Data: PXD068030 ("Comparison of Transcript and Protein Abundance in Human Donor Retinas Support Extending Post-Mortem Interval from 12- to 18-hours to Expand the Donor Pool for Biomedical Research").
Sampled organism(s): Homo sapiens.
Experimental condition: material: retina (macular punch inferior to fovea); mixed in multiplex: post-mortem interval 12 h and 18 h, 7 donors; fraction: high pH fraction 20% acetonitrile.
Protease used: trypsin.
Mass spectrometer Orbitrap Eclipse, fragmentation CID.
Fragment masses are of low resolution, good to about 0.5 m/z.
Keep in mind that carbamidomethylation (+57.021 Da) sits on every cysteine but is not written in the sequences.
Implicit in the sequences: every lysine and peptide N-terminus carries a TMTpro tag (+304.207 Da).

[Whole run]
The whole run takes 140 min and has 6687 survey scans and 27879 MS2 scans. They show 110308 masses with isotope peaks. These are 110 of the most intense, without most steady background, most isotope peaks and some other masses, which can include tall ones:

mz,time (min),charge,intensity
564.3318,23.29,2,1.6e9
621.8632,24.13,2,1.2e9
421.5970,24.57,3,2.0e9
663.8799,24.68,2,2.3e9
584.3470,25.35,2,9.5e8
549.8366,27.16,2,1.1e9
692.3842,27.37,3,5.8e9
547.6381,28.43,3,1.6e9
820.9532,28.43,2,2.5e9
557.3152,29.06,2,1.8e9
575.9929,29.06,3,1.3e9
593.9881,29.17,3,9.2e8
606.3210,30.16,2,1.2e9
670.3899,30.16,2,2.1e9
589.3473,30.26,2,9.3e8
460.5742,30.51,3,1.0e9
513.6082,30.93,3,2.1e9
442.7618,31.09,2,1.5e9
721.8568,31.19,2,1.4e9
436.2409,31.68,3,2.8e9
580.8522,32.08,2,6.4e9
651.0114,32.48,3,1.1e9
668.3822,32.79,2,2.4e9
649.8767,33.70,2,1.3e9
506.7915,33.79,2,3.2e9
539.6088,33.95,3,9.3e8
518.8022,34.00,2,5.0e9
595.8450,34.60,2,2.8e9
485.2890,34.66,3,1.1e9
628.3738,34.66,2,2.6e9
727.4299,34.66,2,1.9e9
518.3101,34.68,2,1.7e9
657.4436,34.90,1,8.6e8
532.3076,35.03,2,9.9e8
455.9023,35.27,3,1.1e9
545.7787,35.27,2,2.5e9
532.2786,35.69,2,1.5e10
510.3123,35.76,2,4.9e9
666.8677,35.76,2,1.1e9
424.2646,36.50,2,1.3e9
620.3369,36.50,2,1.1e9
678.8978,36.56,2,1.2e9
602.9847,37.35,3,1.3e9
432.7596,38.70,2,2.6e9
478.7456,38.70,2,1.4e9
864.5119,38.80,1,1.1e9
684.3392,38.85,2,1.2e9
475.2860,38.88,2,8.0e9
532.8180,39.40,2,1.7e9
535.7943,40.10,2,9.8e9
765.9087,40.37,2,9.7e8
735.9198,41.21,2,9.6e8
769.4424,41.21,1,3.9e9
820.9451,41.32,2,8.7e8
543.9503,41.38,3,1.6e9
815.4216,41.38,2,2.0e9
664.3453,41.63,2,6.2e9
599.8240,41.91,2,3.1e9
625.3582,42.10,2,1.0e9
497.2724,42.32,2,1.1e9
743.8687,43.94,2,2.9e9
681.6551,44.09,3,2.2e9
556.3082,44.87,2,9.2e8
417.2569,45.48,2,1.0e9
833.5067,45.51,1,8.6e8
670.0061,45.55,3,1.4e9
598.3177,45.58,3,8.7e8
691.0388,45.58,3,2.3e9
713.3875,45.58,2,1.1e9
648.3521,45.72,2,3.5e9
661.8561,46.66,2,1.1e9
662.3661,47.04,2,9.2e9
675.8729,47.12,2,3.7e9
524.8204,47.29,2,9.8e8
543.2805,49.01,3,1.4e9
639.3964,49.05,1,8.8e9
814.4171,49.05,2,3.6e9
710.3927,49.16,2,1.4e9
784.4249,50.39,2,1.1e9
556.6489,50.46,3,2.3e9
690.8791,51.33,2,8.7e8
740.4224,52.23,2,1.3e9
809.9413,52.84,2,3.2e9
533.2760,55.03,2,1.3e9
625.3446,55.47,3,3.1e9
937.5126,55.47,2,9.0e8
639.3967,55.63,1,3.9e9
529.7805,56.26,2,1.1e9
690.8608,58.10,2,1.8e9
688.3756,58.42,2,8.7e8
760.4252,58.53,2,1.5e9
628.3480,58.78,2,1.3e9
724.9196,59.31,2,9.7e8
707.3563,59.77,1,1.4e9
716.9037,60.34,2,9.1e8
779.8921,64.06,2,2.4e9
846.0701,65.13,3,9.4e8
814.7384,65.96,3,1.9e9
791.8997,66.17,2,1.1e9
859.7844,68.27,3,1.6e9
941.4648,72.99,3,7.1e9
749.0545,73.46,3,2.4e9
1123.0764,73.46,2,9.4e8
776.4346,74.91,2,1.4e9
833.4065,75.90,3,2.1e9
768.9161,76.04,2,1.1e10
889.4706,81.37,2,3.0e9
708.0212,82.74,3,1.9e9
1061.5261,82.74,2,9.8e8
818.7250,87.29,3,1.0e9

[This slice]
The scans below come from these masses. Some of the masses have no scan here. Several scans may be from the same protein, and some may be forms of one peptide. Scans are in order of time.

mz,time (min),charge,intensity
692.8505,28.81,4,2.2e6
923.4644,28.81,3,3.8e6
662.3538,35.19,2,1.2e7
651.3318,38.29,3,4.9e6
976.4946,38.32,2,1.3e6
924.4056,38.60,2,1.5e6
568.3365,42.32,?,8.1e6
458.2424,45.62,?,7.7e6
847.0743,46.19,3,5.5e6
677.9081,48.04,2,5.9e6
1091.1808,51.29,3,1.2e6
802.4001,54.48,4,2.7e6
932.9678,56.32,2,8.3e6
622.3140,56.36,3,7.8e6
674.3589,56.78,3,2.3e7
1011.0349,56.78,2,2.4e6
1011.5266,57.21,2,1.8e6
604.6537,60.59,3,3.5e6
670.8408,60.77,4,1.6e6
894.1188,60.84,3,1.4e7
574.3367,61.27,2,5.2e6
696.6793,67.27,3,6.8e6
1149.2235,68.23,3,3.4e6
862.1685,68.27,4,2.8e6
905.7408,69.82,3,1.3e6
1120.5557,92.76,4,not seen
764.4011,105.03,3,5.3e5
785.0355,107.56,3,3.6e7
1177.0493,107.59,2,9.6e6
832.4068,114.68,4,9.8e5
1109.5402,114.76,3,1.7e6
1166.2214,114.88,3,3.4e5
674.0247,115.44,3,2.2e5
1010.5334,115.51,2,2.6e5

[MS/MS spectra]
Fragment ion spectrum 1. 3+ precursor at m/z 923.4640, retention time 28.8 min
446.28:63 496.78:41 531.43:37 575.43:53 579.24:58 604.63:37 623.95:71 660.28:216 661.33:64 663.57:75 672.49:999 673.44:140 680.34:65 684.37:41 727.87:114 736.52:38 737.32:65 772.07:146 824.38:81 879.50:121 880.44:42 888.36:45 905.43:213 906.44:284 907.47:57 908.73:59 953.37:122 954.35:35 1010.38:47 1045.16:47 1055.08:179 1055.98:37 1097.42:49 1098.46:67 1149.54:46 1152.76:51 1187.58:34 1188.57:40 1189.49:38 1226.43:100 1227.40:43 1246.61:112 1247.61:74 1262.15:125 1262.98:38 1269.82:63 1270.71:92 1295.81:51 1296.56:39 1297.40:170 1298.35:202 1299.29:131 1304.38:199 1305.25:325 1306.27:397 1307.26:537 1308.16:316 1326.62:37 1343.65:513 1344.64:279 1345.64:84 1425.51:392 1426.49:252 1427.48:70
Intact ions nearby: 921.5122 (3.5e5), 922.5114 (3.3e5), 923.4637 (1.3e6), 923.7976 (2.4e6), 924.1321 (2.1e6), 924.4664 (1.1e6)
Proposed sequence: CNTGSEGSEAQPPGKPSTEAR [almost certain]
Matched peaks: 575.43 -> y8(2+) | 579.24 -> b2 | 623.95 -> y9(2+) | 660.28 -> y6 | 661.33 -> y6 isotope | 672.49 -> y10(2+) | 680.34 -> b3 | 727.87 -> y11-NH3(2+) or y11-H2O(2+) | 736.52 -> y11(2+) | 737.32 -> b4 | 772.07 -> y12(2+) | 824.38 -> b5 | 953.37 -> b6 | 954.35 -> b6 isotope | 1010.38 -> b7 | 1045.16 -> y18(2+) | 1055.08 -> b15(2+) | 1097.42 -> b8 | 1149.54 -> y8 | 1188.57 -> b18-H2O(2+) | 1226.43 -> b9 | 1227.40 -> b9 isotope | 1246.61 -> y9 | 1247.61 -> y9 isotope | 1262.15 -> b19(2+) | 1297.40 -> b10 | 1326.62 -> y10-NH3 | 1343.65 -> y10 | 1344.64 -> y10 isotope | 1425.51 -> b11 | 1426.49 -> b11 isotope

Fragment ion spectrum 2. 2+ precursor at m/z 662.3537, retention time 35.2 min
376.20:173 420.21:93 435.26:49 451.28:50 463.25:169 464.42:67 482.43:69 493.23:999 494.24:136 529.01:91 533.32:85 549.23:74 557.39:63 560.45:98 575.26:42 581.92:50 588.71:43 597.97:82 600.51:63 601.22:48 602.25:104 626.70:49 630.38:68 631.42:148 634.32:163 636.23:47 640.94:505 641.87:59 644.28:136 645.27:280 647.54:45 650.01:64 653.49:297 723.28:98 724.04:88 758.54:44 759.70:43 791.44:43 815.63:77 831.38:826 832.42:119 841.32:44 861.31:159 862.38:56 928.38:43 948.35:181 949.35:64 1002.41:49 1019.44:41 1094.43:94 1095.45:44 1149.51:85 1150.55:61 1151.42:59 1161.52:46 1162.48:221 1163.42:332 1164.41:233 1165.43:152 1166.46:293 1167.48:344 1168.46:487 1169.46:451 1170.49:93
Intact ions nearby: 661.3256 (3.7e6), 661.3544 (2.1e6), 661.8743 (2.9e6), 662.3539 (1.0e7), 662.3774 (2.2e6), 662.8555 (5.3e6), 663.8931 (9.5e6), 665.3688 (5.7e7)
Proposed sequence: ASPVGDGNFR [almost certain]
Matched peaks: 376.20 -> b1 | 435.26 -> a2 | 463.25 -> b2 | 464.42 -> b2 isotope | 493.23 -> y4 | 494.24 -> y4 isotope | 631.42 -> a4 | 653.49 -> precursor-H2O(2+) | 831.38 -> b6 | 832.42 -> b6 isotope | 861.31 -> y8 | 862.38 -> y8 isotope | 948.35 -> y9 | 949.35 -> y9 isotope | 1002.41 -> b8 | 1149.51 -> b9 | 1150.55 -> b9 isotope

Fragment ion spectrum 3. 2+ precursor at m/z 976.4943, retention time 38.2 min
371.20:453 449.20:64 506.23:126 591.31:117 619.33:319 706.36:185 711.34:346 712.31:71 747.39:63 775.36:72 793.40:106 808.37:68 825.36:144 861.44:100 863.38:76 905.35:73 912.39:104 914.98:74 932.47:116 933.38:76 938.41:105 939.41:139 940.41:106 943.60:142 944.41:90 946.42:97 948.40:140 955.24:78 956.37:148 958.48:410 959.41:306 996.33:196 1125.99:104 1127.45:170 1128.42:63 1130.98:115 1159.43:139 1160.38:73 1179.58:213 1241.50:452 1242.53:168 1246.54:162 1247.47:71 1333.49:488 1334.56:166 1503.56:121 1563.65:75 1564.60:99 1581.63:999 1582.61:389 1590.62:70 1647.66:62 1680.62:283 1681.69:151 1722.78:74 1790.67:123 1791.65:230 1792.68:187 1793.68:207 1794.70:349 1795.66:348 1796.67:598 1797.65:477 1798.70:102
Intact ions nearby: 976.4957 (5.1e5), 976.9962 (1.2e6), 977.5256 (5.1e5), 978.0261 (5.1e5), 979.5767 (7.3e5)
Proposed sequence: GSGISSYGNNPQDVPR [almost certain]
Matched peaks: 371.20 -> y3 | 449.20 -> b2 | 506.23 -> b3 | 591.31 -> a4 | 619.33 -> b4 | 706.36 -> b5 | 711.34 -> y6 | 712.31 -> y6 isotope | 775.36 -> b6-H2O | 793.40 -> b6 | 808.37 -> y7-NH3 | 825.36 -> y7 | 938.41 -> b7-H2O | 939.41 -> y8 | 940.41 -> y8 isotope | 956.37 -> b7 | 996.33 -> y9 | 1127.45 -> b9 | 1128.42 -> b9 isotope | 1159.43 -> y10 | 1160.38 -> y10 isotope | 1241.50 -> b10 | 1242.53 -> b10 isotope | 1246.54 -> y11 | 1247.47 -> y11 isotope | 1333.49 -> y12 | 1334.56 -> y12 isotope | 1503.56 -> y14 | 1563.65 -> b13-H2O | 1564.60 -> b13-NH3 | 1581.63 -> b13 | 1582.61 -> b13 isotope | 1590.62 -> y15 | 1680.62 -> b14 | 1681.69 -> b14 isotope

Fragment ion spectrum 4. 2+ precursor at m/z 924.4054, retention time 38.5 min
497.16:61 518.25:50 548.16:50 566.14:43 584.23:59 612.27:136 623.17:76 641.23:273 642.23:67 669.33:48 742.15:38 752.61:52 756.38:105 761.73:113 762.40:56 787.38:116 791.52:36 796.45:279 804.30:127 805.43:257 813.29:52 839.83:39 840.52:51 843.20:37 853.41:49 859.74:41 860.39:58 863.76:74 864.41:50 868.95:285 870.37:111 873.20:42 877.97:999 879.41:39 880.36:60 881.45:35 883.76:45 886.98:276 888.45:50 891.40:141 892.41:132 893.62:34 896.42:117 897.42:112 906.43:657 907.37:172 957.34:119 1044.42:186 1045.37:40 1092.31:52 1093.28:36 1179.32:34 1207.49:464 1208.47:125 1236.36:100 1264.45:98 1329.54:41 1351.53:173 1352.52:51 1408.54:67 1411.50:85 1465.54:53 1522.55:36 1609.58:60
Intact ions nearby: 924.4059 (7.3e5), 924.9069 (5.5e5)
Proposed sequence: GSYGSGGSSYGSGGGSYG [almost certain]
Matched peaks: 497.16 -> y6 | 566.14 -> y7-H2O | 612.27 -> b3 | 623.17 -> y8-H2O | 641.23 -> y8 | 642.23 -> y8 isotope | 669.33 -> b4 | 756.38 -> b5 | 804.30 -> y9 | 813.29 -> b6 | 870.37 -> b7 | 873.20 -> y10-H2O | 891.40 -> y10 | 957.34 -> b8 | 1044.42 -> b9 | 1045.37 -> b9 isotope | 1092.31 -> y13 | 1093.28 -> y13 isotope | 1179.32 -> y14 | 1207.49 -> b10 | 1208.47 -> b10 isotope | 1236.36 -> y15 | 1264.45 -> b11 | 1351.53 -> b12 | 1352.52 -> b12 isotope | 1408.54 -> b13 | 1465.54 -> b14 | 1522.55 -> b15 | 1609.58 -> b16

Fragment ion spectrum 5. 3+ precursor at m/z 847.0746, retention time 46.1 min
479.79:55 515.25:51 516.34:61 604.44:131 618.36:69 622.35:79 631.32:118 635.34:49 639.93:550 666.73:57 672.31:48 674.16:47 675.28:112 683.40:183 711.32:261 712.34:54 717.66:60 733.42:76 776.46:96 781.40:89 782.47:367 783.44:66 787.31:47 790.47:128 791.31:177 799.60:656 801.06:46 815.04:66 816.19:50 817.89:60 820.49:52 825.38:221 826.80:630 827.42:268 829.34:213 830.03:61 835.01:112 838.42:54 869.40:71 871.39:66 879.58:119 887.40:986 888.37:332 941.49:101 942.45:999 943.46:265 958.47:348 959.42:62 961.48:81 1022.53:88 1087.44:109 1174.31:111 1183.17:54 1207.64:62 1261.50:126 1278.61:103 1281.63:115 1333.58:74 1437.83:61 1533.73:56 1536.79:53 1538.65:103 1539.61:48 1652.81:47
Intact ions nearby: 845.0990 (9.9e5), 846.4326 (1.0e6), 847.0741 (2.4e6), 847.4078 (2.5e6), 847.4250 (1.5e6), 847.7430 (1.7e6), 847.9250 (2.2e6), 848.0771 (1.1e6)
Proposed sequence: ASTAFCPPAASSEAPDGPSSTAR [almost certain]
Matched peaks: 479.79 -> y10(2+) | 604.44 -> b9(2+) | 618.36 -> y6 | 622.35 -> y13-H2O(2+) | 631.32 -> y13(2+) | 635.34 -> b4 | 639.93 -> b10(2+) | 666.73 -> y14(2+) | 675.28 -> y7 | 683.40 -> b11(2+) | 782.47 -> b5 or b13-H2O(2+) | 790.47 -> y8 or y17-H2O(2+) | 791.31 -> b13(2+) | 799.60 -> y17(2+) | 817.89 -> b14-H2O(2+) | 826.80 -> b14(2+) | 869.40 -> y9-H2O | 879.58 -> y18(2+) | 887.40 -> y9 | 888.37 -> y9 isotope | 941.49 -> y10-NH3 | 942.45 -> b6 | 943.46 -> b6 isotope | 958.47 -> y10 | 959.42 -> y10 isotope | 961.48 -> b17(2+) | 1087.44 -> y11 | 1174.31 -> b22-H2O(2+) or y12 | 1183.17 -> b22(2+) | 1207.64 -> b9 | 1261.50 -> y13 | 1278.61 -> b10 | 1652.81 -> b14

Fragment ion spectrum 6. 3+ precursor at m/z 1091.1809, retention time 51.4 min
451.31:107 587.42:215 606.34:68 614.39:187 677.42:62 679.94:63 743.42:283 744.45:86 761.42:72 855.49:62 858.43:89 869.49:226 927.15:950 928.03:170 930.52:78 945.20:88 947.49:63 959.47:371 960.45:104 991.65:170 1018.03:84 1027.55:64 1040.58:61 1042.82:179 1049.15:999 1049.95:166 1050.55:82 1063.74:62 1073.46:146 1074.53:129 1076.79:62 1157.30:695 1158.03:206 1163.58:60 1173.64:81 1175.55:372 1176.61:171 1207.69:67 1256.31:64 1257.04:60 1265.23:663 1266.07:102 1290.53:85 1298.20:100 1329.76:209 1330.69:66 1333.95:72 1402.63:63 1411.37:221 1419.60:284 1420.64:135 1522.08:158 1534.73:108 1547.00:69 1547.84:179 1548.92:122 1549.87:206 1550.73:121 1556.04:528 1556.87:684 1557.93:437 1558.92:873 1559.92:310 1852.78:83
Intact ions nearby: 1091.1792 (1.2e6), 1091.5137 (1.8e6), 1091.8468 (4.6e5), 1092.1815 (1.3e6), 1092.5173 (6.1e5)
Proposed sequence: GLMAGGRPEGQYSEDEDTDTDEYK [almost certain]
Matched peaks: 451.31 -> y1 | 587.42 -> b9(2+) | 606.34 -> b3 | 614.39 -> y2 | 677.42 -> b4 | 679.94 -> b11(2+) | 743.42 -> y3 | 744.45 -> y3 isotope | 761.42 -> b12(2+) | 858.43 -> y4 | 869.49 -> b14(2+) | 927.15 -> b15(2+) | 930.52 -> b7-NH3 | 947.49 -> b7 | 959.47 -> y5 | 960.45 -> y5 isotope | 991.65 -> b16(2+) | 1027.55 -> b8-NH3 | 1049.15 -> b17(2+) | 1074.53 -> y6 | 1157.30 -> b19(2+) | 1173.64 -> b9 | 1175.55 -> y7 | 1176.61 -> y7 isotope | 1207.69 -> b20(2+) | 1265.23 -> b21(2+) | 1290.53 -> y8 | 1298.20 -> y20(2+) | 1329.76 -> b22(2+) | 1333.95 -> y21(2+) | 1411.37 -> b23(2+) | 1419.60 -> y9 | 1420.64 -> y9 isotope | 1534.73 -> y10 | 1852.78 -> b15

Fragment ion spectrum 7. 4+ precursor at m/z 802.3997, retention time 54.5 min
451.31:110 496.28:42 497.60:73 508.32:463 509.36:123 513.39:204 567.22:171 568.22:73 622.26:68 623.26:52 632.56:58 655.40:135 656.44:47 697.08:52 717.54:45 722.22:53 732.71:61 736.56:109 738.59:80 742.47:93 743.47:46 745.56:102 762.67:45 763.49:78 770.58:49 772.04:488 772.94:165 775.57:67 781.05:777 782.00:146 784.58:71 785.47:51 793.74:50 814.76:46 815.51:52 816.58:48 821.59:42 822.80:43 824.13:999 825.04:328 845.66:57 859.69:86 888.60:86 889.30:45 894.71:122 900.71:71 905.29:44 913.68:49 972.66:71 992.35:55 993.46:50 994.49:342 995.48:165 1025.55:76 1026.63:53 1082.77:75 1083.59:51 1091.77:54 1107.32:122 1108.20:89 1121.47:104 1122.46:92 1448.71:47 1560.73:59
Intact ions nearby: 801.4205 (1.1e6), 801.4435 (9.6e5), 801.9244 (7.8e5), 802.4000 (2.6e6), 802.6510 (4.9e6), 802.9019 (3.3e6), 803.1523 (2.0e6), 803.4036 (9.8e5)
Proposed sequence: SAASNTGTPDGPEAPPGPDASPDASFGK [highly likely]
Matched peaks: 451.31 -> y1 | 508.32 -> y2 | 509.36 -> y2 isotope | 513.39 -> y7(2+) | 655.40 -> y3 | 656.44 -> y3 isotope | 742.47 -> y4 | 743.47 -> y4 isotope | 745.56 -> b13(2+) | 772.04 -> b14-H2O(2+) | 775.57 -> y13(2+) | 781.05 -> b14(2+) | 824.13 -> y14(2+) | 859.69 -> y15(2+) | 972.66 -> y17(2+) | 994.49 -> b8 | 995.48 -> b8 isotope | 1025.55 -> y7 | 1026.63 -> y7 isotope | 1107.32 -> y20(2+) | 1560.73 -> b14

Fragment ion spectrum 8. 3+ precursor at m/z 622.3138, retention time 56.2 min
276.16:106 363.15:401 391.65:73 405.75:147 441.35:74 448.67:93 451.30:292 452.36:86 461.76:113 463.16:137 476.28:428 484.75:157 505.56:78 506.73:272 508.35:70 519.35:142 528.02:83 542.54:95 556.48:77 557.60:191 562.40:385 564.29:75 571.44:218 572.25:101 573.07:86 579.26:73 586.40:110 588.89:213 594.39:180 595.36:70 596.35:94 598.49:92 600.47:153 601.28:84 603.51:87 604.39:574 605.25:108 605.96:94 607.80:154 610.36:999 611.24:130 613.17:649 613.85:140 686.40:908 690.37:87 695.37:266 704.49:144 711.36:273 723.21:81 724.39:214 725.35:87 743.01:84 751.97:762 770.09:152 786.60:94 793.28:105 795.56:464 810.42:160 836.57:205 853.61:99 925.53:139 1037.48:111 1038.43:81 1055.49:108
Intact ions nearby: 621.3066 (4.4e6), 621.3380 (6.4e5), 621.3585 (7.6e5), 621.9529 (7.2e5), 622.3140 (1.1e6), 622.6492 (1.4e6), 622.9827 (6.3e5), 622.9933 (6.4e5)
Proposed sequence: YQDVDSETFISTR [almost certain]
Matched peaks: 276.16 -> y2 | 363.15 -> y3 | 476.28 -> y4 | 506.73 -> b6(2+) | 562.40 -> b7-H2O(2+) | 571.44 -> b7(2+) | 579.26 -> b2-NH3 | 596.35 -> b2 | 686.40 -> b9-H2O(2+) | 695.37 -> b9(2+) | 711.36 -> b3 | 724.39 -> y6 | 725.35 -> y6 isotope | 743.01 -> b10-H2O(2+) | 751.97 -> b10(2+) | 795.56 -> b11(2+) | 810.42 -> b4 | 925.53 -> b5 | 1055.49 -> y9

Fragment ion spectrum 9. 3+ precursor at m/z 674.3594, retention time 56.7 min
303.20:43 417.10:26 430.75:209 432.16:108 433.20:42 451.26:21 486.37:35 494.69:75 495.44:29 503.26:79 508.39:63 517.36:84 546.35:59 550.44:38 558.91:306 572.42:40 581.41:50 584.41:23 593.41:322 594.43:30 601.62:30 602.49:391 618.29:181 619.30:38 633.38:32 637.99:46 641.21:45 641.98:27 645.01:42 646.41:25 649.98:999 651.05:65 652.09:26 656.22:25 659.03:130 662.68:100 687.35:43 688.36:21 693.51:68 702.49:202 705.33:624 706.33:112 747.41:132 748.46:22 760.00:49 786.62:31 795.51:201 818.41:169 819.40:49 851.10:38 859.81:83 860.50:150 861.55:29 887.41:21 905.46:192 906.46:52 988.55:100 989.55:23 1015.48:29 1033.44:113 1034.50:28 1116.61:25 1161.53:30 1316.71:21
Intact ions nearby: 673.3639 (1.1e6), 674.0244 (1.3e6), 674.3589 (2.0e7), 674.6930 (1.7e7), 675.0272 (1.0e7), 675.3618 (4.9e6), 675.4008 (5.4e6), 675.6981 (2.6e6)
Proposed sequence: QISNLQQSISDAEQR [almost certain]
Matched peaks: 303.20 -> y2 | 430.75 -> b5(2+) | 432.16 -> y3 | 503.26 -> y4 | 517.36 -> y9(2+) | 546.35 -> b2 | 558.91 -> b7(2+) | 581.41 -> y10(2+) | 593.41 -> b8-H2O(2+) | 602.49 -> b8(2+) | 618.29 -> y5 | 619.30 -> y5 isotope | 633.38 -> b3 | 637.99 -> y11(2+) | 649.98 -> b9-H2O(2+) | 659.03 -> b9(2+) | 687.35 -> y6-H2O | 702.49 -> b10(2+) | 705.33 -> y6 | 706.33 -> y6 isotope | 747.41 -> b4 | 748.46 -> b4 isotope | 760.00 -> b11(2+) | 818.41 -> y7 | 819.40 -> y7 isotope | 859.81 -> b13(2+) | 860.50 -> b5 | 861.55 -> b5 isotope | 887.41 -> y8-H2O | 905.46 -> y8 | 906.46 -> y8 isotope | 988.55 -> b6 | 989.55 -> b6 isotope | 1015.48 -> y9-H2O | 1033.44 -> y9 | 1034.50 -> y9 isotope | 1116.61 -> b7 | 1161.53 -> y10 | 1316.71 -> b9

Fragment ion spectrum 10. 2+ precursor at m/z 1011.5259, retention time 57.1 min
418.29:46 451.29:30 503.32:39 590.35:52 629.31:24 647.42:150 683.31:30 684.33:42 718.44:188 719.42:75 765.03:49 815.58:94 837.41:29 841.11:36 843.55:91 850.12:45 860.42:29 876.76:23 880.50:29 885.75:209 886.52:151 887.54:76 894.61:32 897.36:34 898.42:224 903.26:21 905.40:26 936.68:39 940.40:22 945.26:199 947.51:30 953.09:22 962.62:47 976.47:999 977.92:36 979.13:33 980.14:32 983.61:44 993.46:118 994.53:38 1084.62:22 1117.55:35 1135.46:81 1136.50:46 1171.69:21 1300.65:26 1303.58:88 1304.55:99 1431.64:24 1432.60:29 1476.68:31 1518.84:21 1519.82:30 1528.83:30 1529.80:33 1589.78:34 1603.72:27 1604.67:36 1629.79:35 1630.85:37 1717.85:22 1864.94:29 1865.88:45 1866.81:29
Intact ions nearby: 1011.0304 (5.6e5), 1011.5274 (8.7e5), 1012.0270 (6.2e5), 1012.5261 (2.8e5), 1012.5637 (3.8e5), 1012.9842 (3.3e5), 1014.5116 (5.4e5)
Proposed sequence: QISNLQQ[Deamidated]SISDAEQR [less likely]; or QISNLQ[Deamidated]QSISDAEQR [less likely]; or QISN[Deamidated]LQQSISDAEQR [less likely]
Matched peaks for the leading candidate: 503.32 -> y4 | 843.55 -> b5-NH3 | 860.42 -> b5 | 905.40 -> y8 | 1117.55 -> b7 | 1300.65 -> b9-NH3 | 1476.68 -> y13 | 1519.82 -> b11 | 1589.78 -> y14

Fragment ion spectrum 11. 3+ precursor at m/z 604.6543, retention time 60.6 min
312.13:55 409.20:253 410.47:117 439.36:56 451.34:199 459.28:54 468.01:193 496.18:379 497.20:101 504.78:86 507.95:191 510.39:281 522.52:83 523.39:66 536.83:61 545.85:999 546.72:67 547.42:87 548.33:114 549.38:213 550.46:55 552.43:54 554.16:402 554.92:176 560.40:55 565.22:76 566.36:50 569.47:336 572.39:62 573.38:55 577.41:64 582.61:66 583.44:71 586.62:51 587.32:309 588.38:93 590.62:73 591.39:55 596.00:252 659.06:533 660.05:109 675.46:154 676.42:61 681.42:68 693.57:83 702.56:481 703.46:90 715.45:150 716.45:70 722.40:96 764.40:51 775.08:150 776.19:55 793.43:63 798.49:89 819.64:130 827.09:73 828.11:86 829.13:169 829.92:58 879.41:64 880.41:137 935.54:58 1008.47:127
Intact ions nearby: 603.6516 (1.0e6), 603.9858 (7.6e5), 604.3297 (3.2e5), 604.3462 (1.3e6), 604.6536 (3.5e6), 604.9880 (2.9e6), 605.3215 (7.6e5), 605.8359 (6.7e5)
Proposed sequence: ENVDQEALLSYAR [highly likely]
Matched peaks: 409.20 -> y3 | 496.18 -> y4 | 497.20 -> y4 isotope | 510.39 -> b6(2+) | 545.85 -> b7(2+) | 548.33 -> b2 | 583.44 -> y10(2+) | 659.06 -> b9(2+) | 693.57 -> b10-H2O(2+) | 702.56 -> b10(2+) | 722.40 -> y6 | 775.08 -> b11-H2O(2+) | 793.43 -> y7 | 819.64 -> b12(2+)

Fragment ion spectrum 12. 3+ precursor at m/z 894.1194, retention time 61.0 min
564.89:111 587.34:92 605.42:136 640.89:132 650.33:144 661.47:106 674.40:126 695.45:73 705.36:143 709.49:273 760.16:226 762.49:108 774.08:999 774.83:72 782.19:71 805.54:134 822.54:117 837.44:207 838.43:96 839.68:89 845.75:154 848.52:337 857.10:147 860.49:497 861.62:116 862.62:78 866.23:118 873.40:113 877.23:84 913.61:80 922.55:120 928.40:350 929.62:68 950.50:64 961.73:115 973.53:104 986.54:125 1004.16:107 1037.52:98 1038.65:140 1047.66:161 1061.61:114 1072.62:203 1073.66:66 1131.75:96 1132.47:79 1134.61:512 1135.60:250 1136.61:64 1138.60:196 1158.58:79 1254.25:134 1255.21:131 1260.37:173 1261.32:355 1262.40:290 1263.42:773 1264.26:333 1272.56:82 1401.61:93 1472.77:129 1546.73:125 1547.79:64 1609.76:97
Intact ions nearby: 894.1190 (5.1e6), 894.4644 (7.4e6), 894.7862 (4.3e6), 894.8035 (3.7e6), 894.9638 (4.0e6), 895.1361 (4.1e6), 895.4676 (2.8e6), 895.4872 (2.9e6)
Proposed sequence: ERPQLAECEEPSIYSPAFPR [almost certain]
Matched peaks: 564.89 -> b7(2+) | 587.34 -> y5 | 674.40 -> y6 | 709.49 -> b9(2+) | 774.08 -> b10(2+) | 822.54 -> b11(2+) | 837.44 -> y7 | 838.43 -> y7 isotope | 857.10 -> b12-H2O(2+) | 866.23 -> b12(2+) | 877.23 -> y15(2+) | 913.61 -> b13-H2O(2+) | 922.55 -> b13(2+) | 928.40 -> b5 | 950.50 -> y8 | 1004.16 -> b14(2+) | 1037.52 -> y9 | 1038.65 -> b15-H2O(2+) | 1047.66 -> b15(2+) | 1131.75 -> b17(2+) | 1134.61 -> y10 | 1135.60 -> y10 isotope | 1263.42 -> y11 | 1264.26 -> y11 isotope | 1546.73 -> b10 | 1547.79 -> b10 isotope

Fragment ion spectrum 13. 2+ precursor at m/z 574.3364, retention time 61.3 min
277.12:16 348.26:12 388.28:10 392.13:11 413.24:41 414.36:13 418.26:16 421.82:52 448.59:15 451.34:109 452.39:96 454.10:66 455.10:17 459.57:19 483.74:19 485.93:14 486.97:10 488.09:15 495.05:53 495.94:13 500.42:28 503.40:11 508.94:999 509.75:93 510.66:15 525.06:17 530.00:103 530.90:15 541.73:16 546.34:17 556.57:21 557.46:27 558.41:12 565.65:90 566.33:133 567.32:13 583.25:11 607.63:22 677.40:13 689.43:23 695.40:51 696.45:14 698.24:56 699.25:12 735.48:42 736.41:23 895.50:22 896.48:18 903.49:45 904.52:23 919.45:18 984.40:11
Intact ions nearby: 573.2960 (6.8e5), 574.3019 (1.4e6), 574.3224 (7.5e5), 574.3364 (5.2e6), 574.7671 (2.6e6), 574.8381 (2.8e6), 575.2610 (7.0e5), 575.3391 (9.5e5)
Proposed sequence: IQENNII [highly likely]
Matched peaks: 565.65 -> precursor-H2O(2+) | 903.49 -> b5 | 904.52 -> b5 isotope

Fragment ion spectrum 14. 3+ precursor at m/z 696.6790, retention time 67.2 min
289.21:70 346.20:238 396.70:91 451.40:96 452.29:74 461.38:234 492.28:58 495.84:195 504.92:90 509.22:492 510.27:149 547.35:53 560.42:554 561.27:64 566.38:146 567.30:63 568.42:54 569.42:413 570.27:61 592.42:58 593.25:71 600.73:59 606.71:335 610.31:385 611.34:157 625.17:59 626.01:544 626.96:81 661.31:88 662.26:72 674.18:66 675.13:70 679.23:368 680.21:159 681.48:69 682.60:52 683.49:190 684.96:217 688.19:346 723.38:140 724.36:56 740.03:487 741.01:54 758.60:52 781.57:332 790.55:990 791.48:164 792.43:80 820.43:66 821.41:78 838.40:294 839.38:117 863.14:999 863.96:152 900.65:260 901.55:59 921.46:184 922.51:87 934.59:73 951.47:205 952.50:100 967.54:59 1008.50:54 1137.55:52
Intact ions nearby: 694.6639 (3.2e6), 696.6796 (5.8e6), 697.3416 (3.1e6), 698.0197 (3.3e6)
Proposed sequence: FNPEESELDLTYGNR [almost certain]
Matched peaks: 289.21 -> y2 | 346.20 -> y3 | 396.70 -> b4(2+) | 461.38 -> b5(2+) | 492.28 -> y4-NH3 | 504.92 -> b6(2+) | 509.22 -> y4 | 510.27 -> y4 isotope | 560.42 -> b7-H2O(2+) | 566.38 -> b2 | 567.30 -> b2 isotope | 569.42 -> b7(2+) | 593.25 -> y5-NH3 | 610.31 -> y5 | 611.34 -> y5 isotope | 626.01 -> b8(2+) | 683.49 -> b9(2+) | 723.38 -> y6 | 724.36 -> y6 isotope | 740.03 -> b10(2+) | 781.57 -> b11-H2O(2+) | 790.55 -> b11(2+) | 792.43 -> b4 | 820.43 -> y7-H2O | 821.41 -> y7-NH3 | 838.40 -> y7 | 839.38 -> y7 isotope | 863.14 -> b12-H2O(2+) | 900.65 -> b13(2+) | 921.46 -> b5 | 922.51 -> b5 isotope | 951.47 -> y8 | 952.50 -> y8 isotope | 1008.50 -> b6 | 1137.55 -> b7

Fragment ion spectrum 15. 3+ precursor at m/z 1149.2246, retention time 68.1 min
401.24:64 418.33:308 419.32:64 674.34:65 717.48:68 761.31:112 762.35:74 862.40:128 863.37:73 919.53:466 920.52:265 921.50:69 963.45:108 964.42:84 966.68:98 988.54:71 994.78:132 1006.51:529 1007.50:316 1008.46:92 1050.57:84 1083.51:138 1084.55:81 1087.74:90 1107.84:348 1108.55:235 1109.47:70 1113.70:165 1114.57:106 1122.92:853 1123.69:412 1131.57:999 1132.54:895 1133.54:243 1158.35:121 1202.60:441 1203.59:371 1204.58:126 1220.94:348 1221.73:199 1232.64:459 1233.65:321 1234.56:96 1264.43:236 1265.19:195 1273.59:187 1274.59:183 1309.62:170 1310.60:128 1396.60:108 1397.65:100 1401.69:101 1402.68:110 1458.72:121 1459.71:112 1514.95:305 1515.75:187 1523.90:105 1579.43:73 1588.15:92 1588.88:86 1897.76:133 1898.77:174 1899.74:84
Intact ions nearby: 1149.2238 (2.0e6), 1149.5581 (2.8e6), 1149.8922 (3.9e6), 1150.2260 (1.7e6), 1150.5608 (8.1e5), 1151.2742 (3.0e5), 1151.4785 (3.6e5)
Proposed sequence: IPSDMASPEPEGSQNSLQAAPATTSSWEPR [almost certain]
Matched peaks: 401.24 -> y3 | 418.33 -> b1 | 419.32 -> b1 isotope | 674.34 -> y5 | 717.48 -> b4 | 761.31 -> y6 | 862.40 -> y7 | 863.37 -> y7 isotope | 919.53 -> b6 | 920.52 -> b6 isotope | 963.45 -> y8 | 964.42 -> y8 isotope | 966.68 -> b16(2+) | 988.54 -> b7-H2O | 994.78 -> y19(2+) | 1006.51 -> b7 | 1007.50 -> b7 isotope | 1107.84 -> y21(2+) | 1113.70 -> b19-H2O(2+) | 1122.92 -> b19(2+) | 1131.57 -> y10 | 1132.54 -> y10 isotope | 1158.35 -> b20(2+) | 1202.60 -> y11 | 1203.59 -> y11 isotope | 1220.94 -> y23(2+) | 1232.64 -> b9 | 1233.65 -> b9 isotope | 1264.43 -> y24(2+) | 1273.59 -> y12 | 1274.59 -> y12 isotope | 1401.69 -> y13 | 1402.68 -> y13 isotope | 1458.72 -> b11 | 1459.71 -> b11 isotope | 1514.95 -> y29(2+) | 1588.15 -> b28(2+)

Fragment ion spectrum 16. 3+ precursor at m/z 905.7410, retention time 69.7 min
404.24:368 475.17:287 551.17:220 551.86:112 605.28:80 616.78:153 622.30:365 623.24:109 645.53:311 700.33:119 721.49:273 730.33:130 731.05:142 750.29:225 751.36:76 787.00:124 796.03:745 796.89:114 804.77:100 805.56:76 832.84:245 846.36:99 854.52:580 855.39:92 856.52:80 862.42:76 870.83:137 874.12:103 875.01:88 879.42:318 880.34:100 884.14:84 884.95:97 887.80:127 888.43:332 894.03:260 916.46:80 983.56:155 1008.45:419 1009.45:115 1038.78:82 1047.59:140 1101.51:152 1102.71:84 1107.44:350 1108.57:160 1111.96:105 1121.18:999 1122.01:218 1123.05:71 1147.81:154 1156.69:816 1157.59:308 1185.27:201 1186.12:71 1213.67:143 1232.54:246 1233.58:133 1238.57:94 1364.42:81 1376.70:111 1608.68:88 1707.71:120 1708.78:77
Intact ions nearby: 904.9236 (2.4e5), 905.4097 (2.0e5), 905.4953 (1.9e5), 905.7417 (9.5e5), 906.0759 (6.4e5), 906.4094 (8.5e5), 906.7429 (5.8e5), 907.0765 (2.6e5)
Proposed sequence: TYMSENAMGSTMVEEQFAGGDR [almost certain]
Matched peaks: 404.24 -> y4 | 475.17 -> y5 | 605.28 -> y6-NH3 | 616.78 -> b8(2+) | 622.30 -> y6 | 623.24 -> y6 isotope | 645.53 -> b9(2+) | 700.33 -> b3 | 730.33 -> b11-H2O(2+) | 750.29 -> y7 | 751.36 -> y7 isotope | 796.03 -> b12-H2O(2+) | 804.77 -> b12(2+) | 854.52 -> b13(2+) | 862.42 -> y8-NH3 | 879.42 -> y8 | 880.34 -> y8 isotope | 888.43 -> a5 | 916.46 -> b5 | 983.56 -> b15(2+) | 1008.45 -> y9 | 1009.45 -> y9 isotope | 1047.59 -> b16(2+) | 1101.51 -> b7 | 1102.71 -> b7 isotope | 1107.44 -> y10 | 1108.57 -> y10 isotope | 1111.96 -> b17-H2O(2+) | 1121.18 -> b17(2+) | 1156.69 -> b18(2+) | 1185.27 -> b19(2+) | 1213.67 -> b20(2+) | 1232.54 -> b8 | 1233.58 -> b8 isotope | 1238.57 -> y11 | 1376.70 -> b10 | 1608.68 -> b12 | 1707.71 -> b13 | 1708.78 -> b13 isotope

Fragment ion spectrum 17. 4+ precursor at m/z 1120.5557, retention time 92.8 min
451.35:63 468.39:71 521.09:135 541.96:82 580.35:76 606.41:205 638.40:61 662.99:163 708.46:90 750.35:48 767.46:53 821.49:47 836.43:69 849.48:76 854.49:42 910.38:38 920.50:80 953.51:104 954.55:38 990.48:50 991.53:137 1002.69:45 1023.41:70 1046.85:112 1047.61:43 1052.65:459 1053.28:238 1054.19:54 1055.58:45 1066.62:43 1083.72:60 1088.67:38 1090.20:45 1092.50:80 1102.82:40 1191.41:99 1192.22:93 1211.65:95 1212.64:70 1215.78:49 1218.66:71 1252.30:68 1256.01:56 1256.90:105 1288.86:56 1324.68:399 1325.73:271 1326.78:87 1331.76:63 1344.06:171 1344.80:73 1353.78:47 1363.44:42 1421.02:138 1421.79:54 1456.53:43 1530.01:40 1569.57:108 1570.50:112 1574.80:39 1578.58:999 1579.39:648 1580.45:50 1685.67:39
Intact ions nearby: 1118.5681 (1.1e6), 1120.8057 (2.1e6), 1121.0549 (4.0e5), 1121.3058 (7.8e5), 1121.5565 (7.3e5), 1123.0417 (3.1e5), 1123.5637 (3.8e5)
Proposed sequence: SFVESVEEIPFADDVEDTYDDKTEDSSLQEK [almost certain]
Matched peaks: 451.35 -> y1 | 541.96 -> b7(2+) | 580.35 -> y2 | 606.41 -> b8(2+) | 638.40 -> b3 | 662.99 -> b9(2+) | 708.46 -> y3 | 767.46 -> b4 | 821.49 -> y4 | 836.43 -> b5-H2O | 854.49 -> b5 | 953.51 -> b6 | 954.55 -> b6 isotope | 1046.85 -> y22-H2O(3+) or y22-NH3(3+) | 1052.65 -> y22(3+) | 1083.72 -> y13(2+) | 1092.50 -> y7-H2O | 1191.41 -> y15(2+) | 1211.65 -> b8 | 1212.64 -> b8 isotope | 1324.68 -> b9 | 1325.73 -> b9 isotope | 1421.02 -> y19(2+) | 1456.53 -> y20(2+) | 1530.01 -> y21(2+) | 1578.58 -> y22(2+)

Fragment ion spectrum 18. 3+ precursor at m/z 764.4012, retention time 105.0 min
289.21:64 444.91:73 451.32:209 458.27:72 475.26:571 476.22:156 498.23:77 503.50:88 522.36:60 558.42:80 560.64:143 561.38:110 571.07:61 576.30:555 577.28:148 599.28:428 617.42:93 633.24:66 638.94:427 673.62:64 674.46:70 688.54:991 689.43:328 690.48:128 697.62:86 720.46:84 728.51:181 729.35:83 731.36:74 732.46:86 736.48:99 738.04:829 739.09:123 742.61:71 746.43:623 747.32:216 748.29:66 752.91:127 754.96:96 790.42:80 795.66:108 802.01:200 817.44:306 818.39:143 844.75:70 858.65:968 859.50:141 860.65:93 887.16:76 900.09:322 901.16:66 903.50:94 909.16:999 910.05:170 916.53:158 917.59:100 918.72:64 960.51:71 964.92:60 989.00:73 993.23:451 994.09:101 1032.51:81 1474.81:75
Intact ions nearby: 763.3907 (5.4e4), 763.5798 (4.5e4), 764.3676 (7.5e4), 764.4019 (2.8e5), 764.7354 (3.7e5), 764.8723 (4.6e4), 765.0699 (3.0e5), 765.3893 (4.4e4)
Proposed sequence: GLAEDIEN[Deamidated]EVVQITWNR [highly likely]
Matched peaks: 289.21 -> y2 | 475.26 -> y3 | 476.22 -> y3 isotope | 558.42 -> y4-H2O | 576.30 -> y4 | 577.28 -> y4 isotope | 638.94 -> b9(2+) | 688.54 -> b10(2+) | 689.43 -> y5 | 690.48 -> y5 isotope | 738.04 -> b11(2+) | 742.61 -> y12-H2O(2+) | 790.42 -> b5 | 802.01 -> b12(2+) | 817.44 -> y6 | 818.39 -> y6 isotope | 858.65 -> b13(2+) | 900.09 -> b14-H2O(2+) or y15-H2O(2+) | 903.50 -> b6 | 909.16 -> b14(2+) or y15(2+) | 916.53 -> y7 | 917.59 -> y7 isotope | 993.23 -> b15-H2O(2+) | 1032.51 -> b7 | 1474.81 -> b11

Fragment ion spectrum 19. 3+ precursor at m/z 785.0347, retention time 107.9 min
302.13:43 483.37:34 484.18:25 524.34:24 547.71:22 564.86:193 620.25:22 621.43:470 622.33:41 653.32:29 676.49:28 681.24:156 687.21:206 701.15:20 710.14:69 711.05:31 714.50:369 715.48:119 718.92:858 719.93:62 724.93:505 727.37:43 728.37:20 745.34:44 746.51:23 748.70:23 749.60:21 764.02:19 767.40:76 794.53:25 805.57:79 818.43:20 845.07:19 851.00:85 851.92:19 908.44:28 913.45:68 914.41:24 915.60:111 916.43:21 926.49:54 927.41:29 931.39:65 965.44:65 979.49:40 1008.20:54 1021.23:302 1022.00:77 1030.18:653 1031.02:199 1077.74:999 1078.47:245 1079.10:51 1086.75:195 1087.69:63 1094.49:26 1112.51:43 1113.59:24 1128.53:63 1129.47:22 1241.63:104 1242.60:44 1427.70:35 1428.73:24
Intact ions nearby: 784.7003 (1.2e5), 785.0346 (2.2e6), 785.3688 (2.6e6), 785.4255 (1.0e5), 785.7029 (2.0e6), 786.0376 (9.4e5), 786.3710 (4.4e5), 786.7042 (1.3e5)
Proposed sequence: GETDEEYLWCIEQTLY [highly likely]
Matched peaks: 524.34 -> y4 | 564.86 -> b7(2+) | 621.43 -> b8(2+) | 653.32 -> y5 | 714.50 -> b9(2+) | 794.53 -> b10(2+) | 851.00 -> b11(2+) | 908.44 -> y7-H2O | 915.60 -> b12(2+) | 926.49 -> y7 | 927.41 -> y7 isotope | 965.44 -> b6 | 979.49 -> b13(2+) | 1021.23 -> b14-H2O(2+) | 1030.18 -> b14(2+) | 1077.74 -> b15-H2O(2+) | 1086.75 -> b15(2+) | 1094.49 -> y8-H2O | 1112.51 -> y8 | 1113.59 -> y8 isotope | 1128.53 -> b7 | 1129.47 -> b7 isotope | 1241.63 -> b8 | 1242.60 -> b8 isotope | 1427.70 -> b9 | 1428.73 -> b9 isotope

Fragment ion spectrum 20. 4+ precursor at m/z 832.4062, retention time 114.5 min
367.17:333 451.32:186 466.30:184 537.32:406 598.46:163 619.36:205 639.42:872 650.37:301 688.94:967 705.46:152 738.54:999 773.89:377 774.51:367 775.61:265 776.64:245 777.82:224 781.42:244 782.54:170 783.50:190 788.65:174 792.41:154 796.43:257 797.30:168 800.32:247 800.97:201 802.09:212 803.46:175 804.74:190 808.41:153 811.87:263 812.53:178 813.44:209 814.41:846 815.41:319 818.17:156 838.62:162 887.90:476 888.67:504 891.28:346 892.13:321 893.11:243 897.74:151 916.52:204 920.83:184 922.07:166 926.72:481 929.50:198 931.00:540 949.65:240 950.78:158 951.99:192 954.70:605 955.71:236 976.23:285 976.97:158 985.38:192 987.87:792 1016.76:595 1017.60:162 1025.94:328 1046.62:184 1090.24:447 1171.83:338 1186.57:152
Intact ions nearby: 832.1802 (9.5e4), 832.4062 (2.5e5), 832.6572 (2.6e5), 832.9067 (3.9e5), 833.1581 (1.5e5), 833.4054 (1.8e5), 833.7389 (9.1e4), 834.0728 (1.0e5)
Proposed sequence: SLAEADEQEVVAEVQEFYGDYIAVNPH [almost certain]
Matched peaks: 367.17 -> y3 | 466.30 -> y4 | 537.32 -> y5 | 650.37 -> y6 | 705.46 -> b4 | 796.43 -> y7-NH3 | 797.30 -> y7-NH3 isotope | 813.44 -> y7 | 838.62 -> b13(2+) | 887.90 -> b14(2+) | 891.28 -> y15(2+) or b6 | 926.72 -> y16(2+) | 951.99 -> b15(2+) | 976.23 -> y17(2+) | 985.38 -> y9 | 1016.76 -> b16(2+) | 1025.94 -> y18(2+) | 1090.24 -> y19(2+) or b17(2+) | 1171.83 -> b18(2+)

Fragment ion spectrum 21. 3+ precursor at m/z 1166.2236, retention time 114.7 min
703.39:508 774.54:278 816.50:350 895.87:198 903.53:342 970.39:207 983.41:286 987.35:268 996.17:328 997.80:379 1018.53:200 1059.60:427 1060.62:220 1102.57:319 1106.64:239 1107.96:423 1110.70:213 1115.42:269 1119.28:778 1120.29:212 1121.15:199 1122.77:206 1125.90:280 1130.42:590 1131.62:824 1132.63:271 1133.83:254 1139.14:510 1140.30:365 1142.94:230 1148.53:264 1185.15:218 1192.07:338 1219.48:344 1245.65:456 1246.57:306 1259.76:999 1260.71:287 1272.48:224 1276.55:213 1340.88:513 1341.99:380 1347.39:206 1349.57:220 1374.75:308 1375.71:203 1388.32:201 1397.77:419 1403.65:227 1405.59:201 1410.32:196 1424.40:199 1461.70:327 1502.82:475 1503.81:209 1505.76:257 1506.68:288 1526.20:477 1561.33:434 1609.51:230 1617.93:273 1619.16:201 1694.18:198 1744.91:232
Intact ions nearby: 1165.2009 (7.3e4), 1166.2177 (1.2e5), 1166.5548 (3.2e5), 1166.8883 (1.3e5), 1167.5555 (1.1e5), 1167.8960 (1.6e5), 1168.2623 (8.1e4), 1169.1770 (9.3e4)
Proposed sequence: unassigned

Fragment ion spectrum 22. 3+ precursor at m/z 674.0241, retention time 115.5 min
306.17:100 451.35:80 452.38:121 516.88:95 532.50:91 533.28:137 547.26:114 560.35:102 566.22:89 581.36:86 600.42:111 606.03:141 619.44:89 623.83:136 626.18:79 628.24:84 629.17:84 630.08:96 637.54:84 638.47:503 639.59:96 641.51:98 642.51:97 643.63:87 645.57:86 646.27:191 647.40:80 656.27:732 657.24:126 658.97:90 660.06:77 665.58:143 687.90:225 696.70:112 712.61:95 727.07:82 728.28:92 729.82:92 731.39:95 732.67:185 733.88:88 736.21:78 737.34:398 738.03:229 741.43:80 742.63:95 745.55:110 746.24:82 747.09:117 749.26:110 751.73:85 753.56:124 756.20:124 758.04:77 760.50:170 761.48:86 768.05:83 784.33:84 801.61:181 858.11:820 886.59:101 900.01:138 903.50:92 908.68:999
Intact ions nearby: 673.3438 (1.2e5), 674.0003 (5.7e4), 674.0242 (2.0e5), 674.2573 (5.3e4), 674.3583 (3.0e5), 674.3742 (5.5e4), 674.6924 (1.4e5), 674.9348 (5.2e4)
Against scan 18, this peptide measures about 271.13 Da lighter. Recurring here: that scan's b6, b9(2+) and b12(2+).
Proposed sequence: GLAEDIENEVVQITW [highly likely]
Matched peaks: 306.17 -> y2 | 516.88 -> b7(2+) | 547.26 -> y4 | 638.47 -> b9(2+) | 646.27 -> y5 | 647.40 -> y5 isotope | 687.90 -> b10(2+) | 737.34 -> b11(2+) | 745.55 -> y6 | 801.61 -> b12(2+) | 858.11 -> b13(2+) | 903.50 -> b6 | 908.68 -> b14(2+)

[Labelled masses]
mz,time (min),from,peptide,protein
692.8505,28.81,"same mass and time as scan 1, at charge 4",CNTGSEGSEAQPPGKPSTEAR,PITPNM1
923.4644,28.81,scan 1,CNTGSEGSEAQPPGKPSTEAR,PITPNM1
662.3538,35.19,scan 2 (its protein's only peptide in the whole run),ASPVGDGNFR,C2CD5 (rests on one peptide)
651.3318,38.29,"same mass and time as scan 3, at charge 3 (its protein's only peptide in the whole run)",GSGISSYGNNPQDVPR,ENTPD3 (rests on one peptide)
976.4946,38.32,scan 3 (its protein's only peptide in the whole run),GSGISSYGNNPQDVPR,ENTPD3 (rests on one peptide)
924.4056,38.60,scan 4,GSYGSGGSSYGSGGGSYG,"KRT1 (or a close relative), a contaminant"
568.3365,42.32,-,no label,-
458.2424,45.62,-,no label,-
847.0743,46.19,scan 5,ASTAFCPPAASSEAPDGPSSTAR,PITPNM1
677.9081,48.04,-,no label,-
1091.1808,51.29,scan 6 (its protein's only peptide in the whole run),GLMAGGRPEGQYSEDEDTDTDEYK,RIC8A (rests on one peptide)
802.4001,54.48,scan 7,SAASNTGTPDGPEAPPGPDASPDASFGK,PITPNM1
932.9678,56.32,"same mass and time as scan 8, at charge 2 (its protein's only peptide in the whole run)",YQDVDSETFISTR,THNSL1 (rests on one peptide)
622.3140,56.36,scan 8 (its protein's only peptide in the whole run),YQDVDSETFISTR,THNSL1 (rests on one peptide)
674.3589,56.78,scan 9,QISNLQQSISDAEQR,"KRT1 (or a close relative), a contaminant"
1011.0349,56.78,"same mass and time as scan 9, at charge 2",QISNLQQSISDAEQR,"KRT1 (or a close relative), a contaminant"
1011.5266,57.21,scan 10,QISNLQQ[Deamidated]SISDAEQR (only a guess),"KRT1 (or a close relative), a contaminant, if the peptide is right"
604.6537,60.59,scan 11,ENVDQEALLSYAR,MICAL3
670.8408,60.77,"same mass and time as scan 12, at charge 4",ERPQLAECEEPSIYSPAFPR,PITPNM1
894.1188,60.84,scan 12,ERPQLAECEEPSIYSPAFPR,PITPNM1
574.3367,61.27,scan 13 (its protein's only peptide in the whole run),IQENNII,FOXRED1 (rests on one peptide)
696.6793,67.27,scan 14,FNPEESELDLTYGNR,G6PD
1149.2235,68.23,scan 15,IPSDMASPEPEGSQNSLQAAPATTSSWEPR,PITPNM1
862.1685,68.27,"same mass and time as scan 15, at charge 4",IPSDMASPEPEGSQNSLQAAPATTSSWEPR,PITPNM1
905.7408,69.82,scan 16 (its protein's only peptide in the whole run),TYMSENAMGSTMVEEQFAGGDR,GPAA1 (rests on one peptide)
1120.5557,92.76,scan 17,SFVESVEEIPFADDVEDTYDDKTEDSSLQEK,MICAL3
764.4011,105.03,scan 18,GLAEDIEN[Deamidated]EVVQITWNR,EFTUD2
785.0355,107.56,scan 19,GETDEEYLWCIEQTLY,AHCY
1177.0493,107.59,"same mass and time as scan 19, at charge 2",GETDEEYLWCIEQTLY,AHCY
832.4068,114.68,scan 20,SLAEADEQEVVAEVQEFYGDYIAVNPH,VPS45
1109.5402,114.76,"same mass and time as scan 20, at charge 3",SLAEADEQEVVAEVQEFYGDYIAVNPH,VPS45
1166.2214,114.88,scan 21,no label,-
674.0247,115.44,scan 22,GLAEDIENEVVQITW,EFTUD2
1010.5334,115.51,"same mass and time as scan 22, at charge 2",GLAEDIENEVVQITW,EFTUD2

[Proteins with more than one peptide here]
- Scans 1, 5, 7, 12 and 15: 5 peptides of Membrane-associated phosphatidylinositol transfer protein 1 (PITPNM1, O00562). These scans cover residues 259-307, 632-661, 663-685 and 882-901 of its 1244 residues.
- Scans 4 and 9: 2 peptides of Keratin, type II cytoskeletal 1 (KRT1, P04264), a common contaminant. These scans cover residues 418-432 and 550-567 of its 644 residues. Scan 10 may belong here too.
- Scans 11 and 17: 2 peptides of [F-actin]-monooxygenase MICAL3 (MICAL3, Q7RTP6). These scans cover residues 328-340 and 1512-1542 of its 2002 residues.
- Scans 18 and 22: 2 peptides of 116 kDa U5 small nuclear ribonucleoprotein component (EFTUD2, Q15029). These scans cover residues 695-711 of its 972 residues.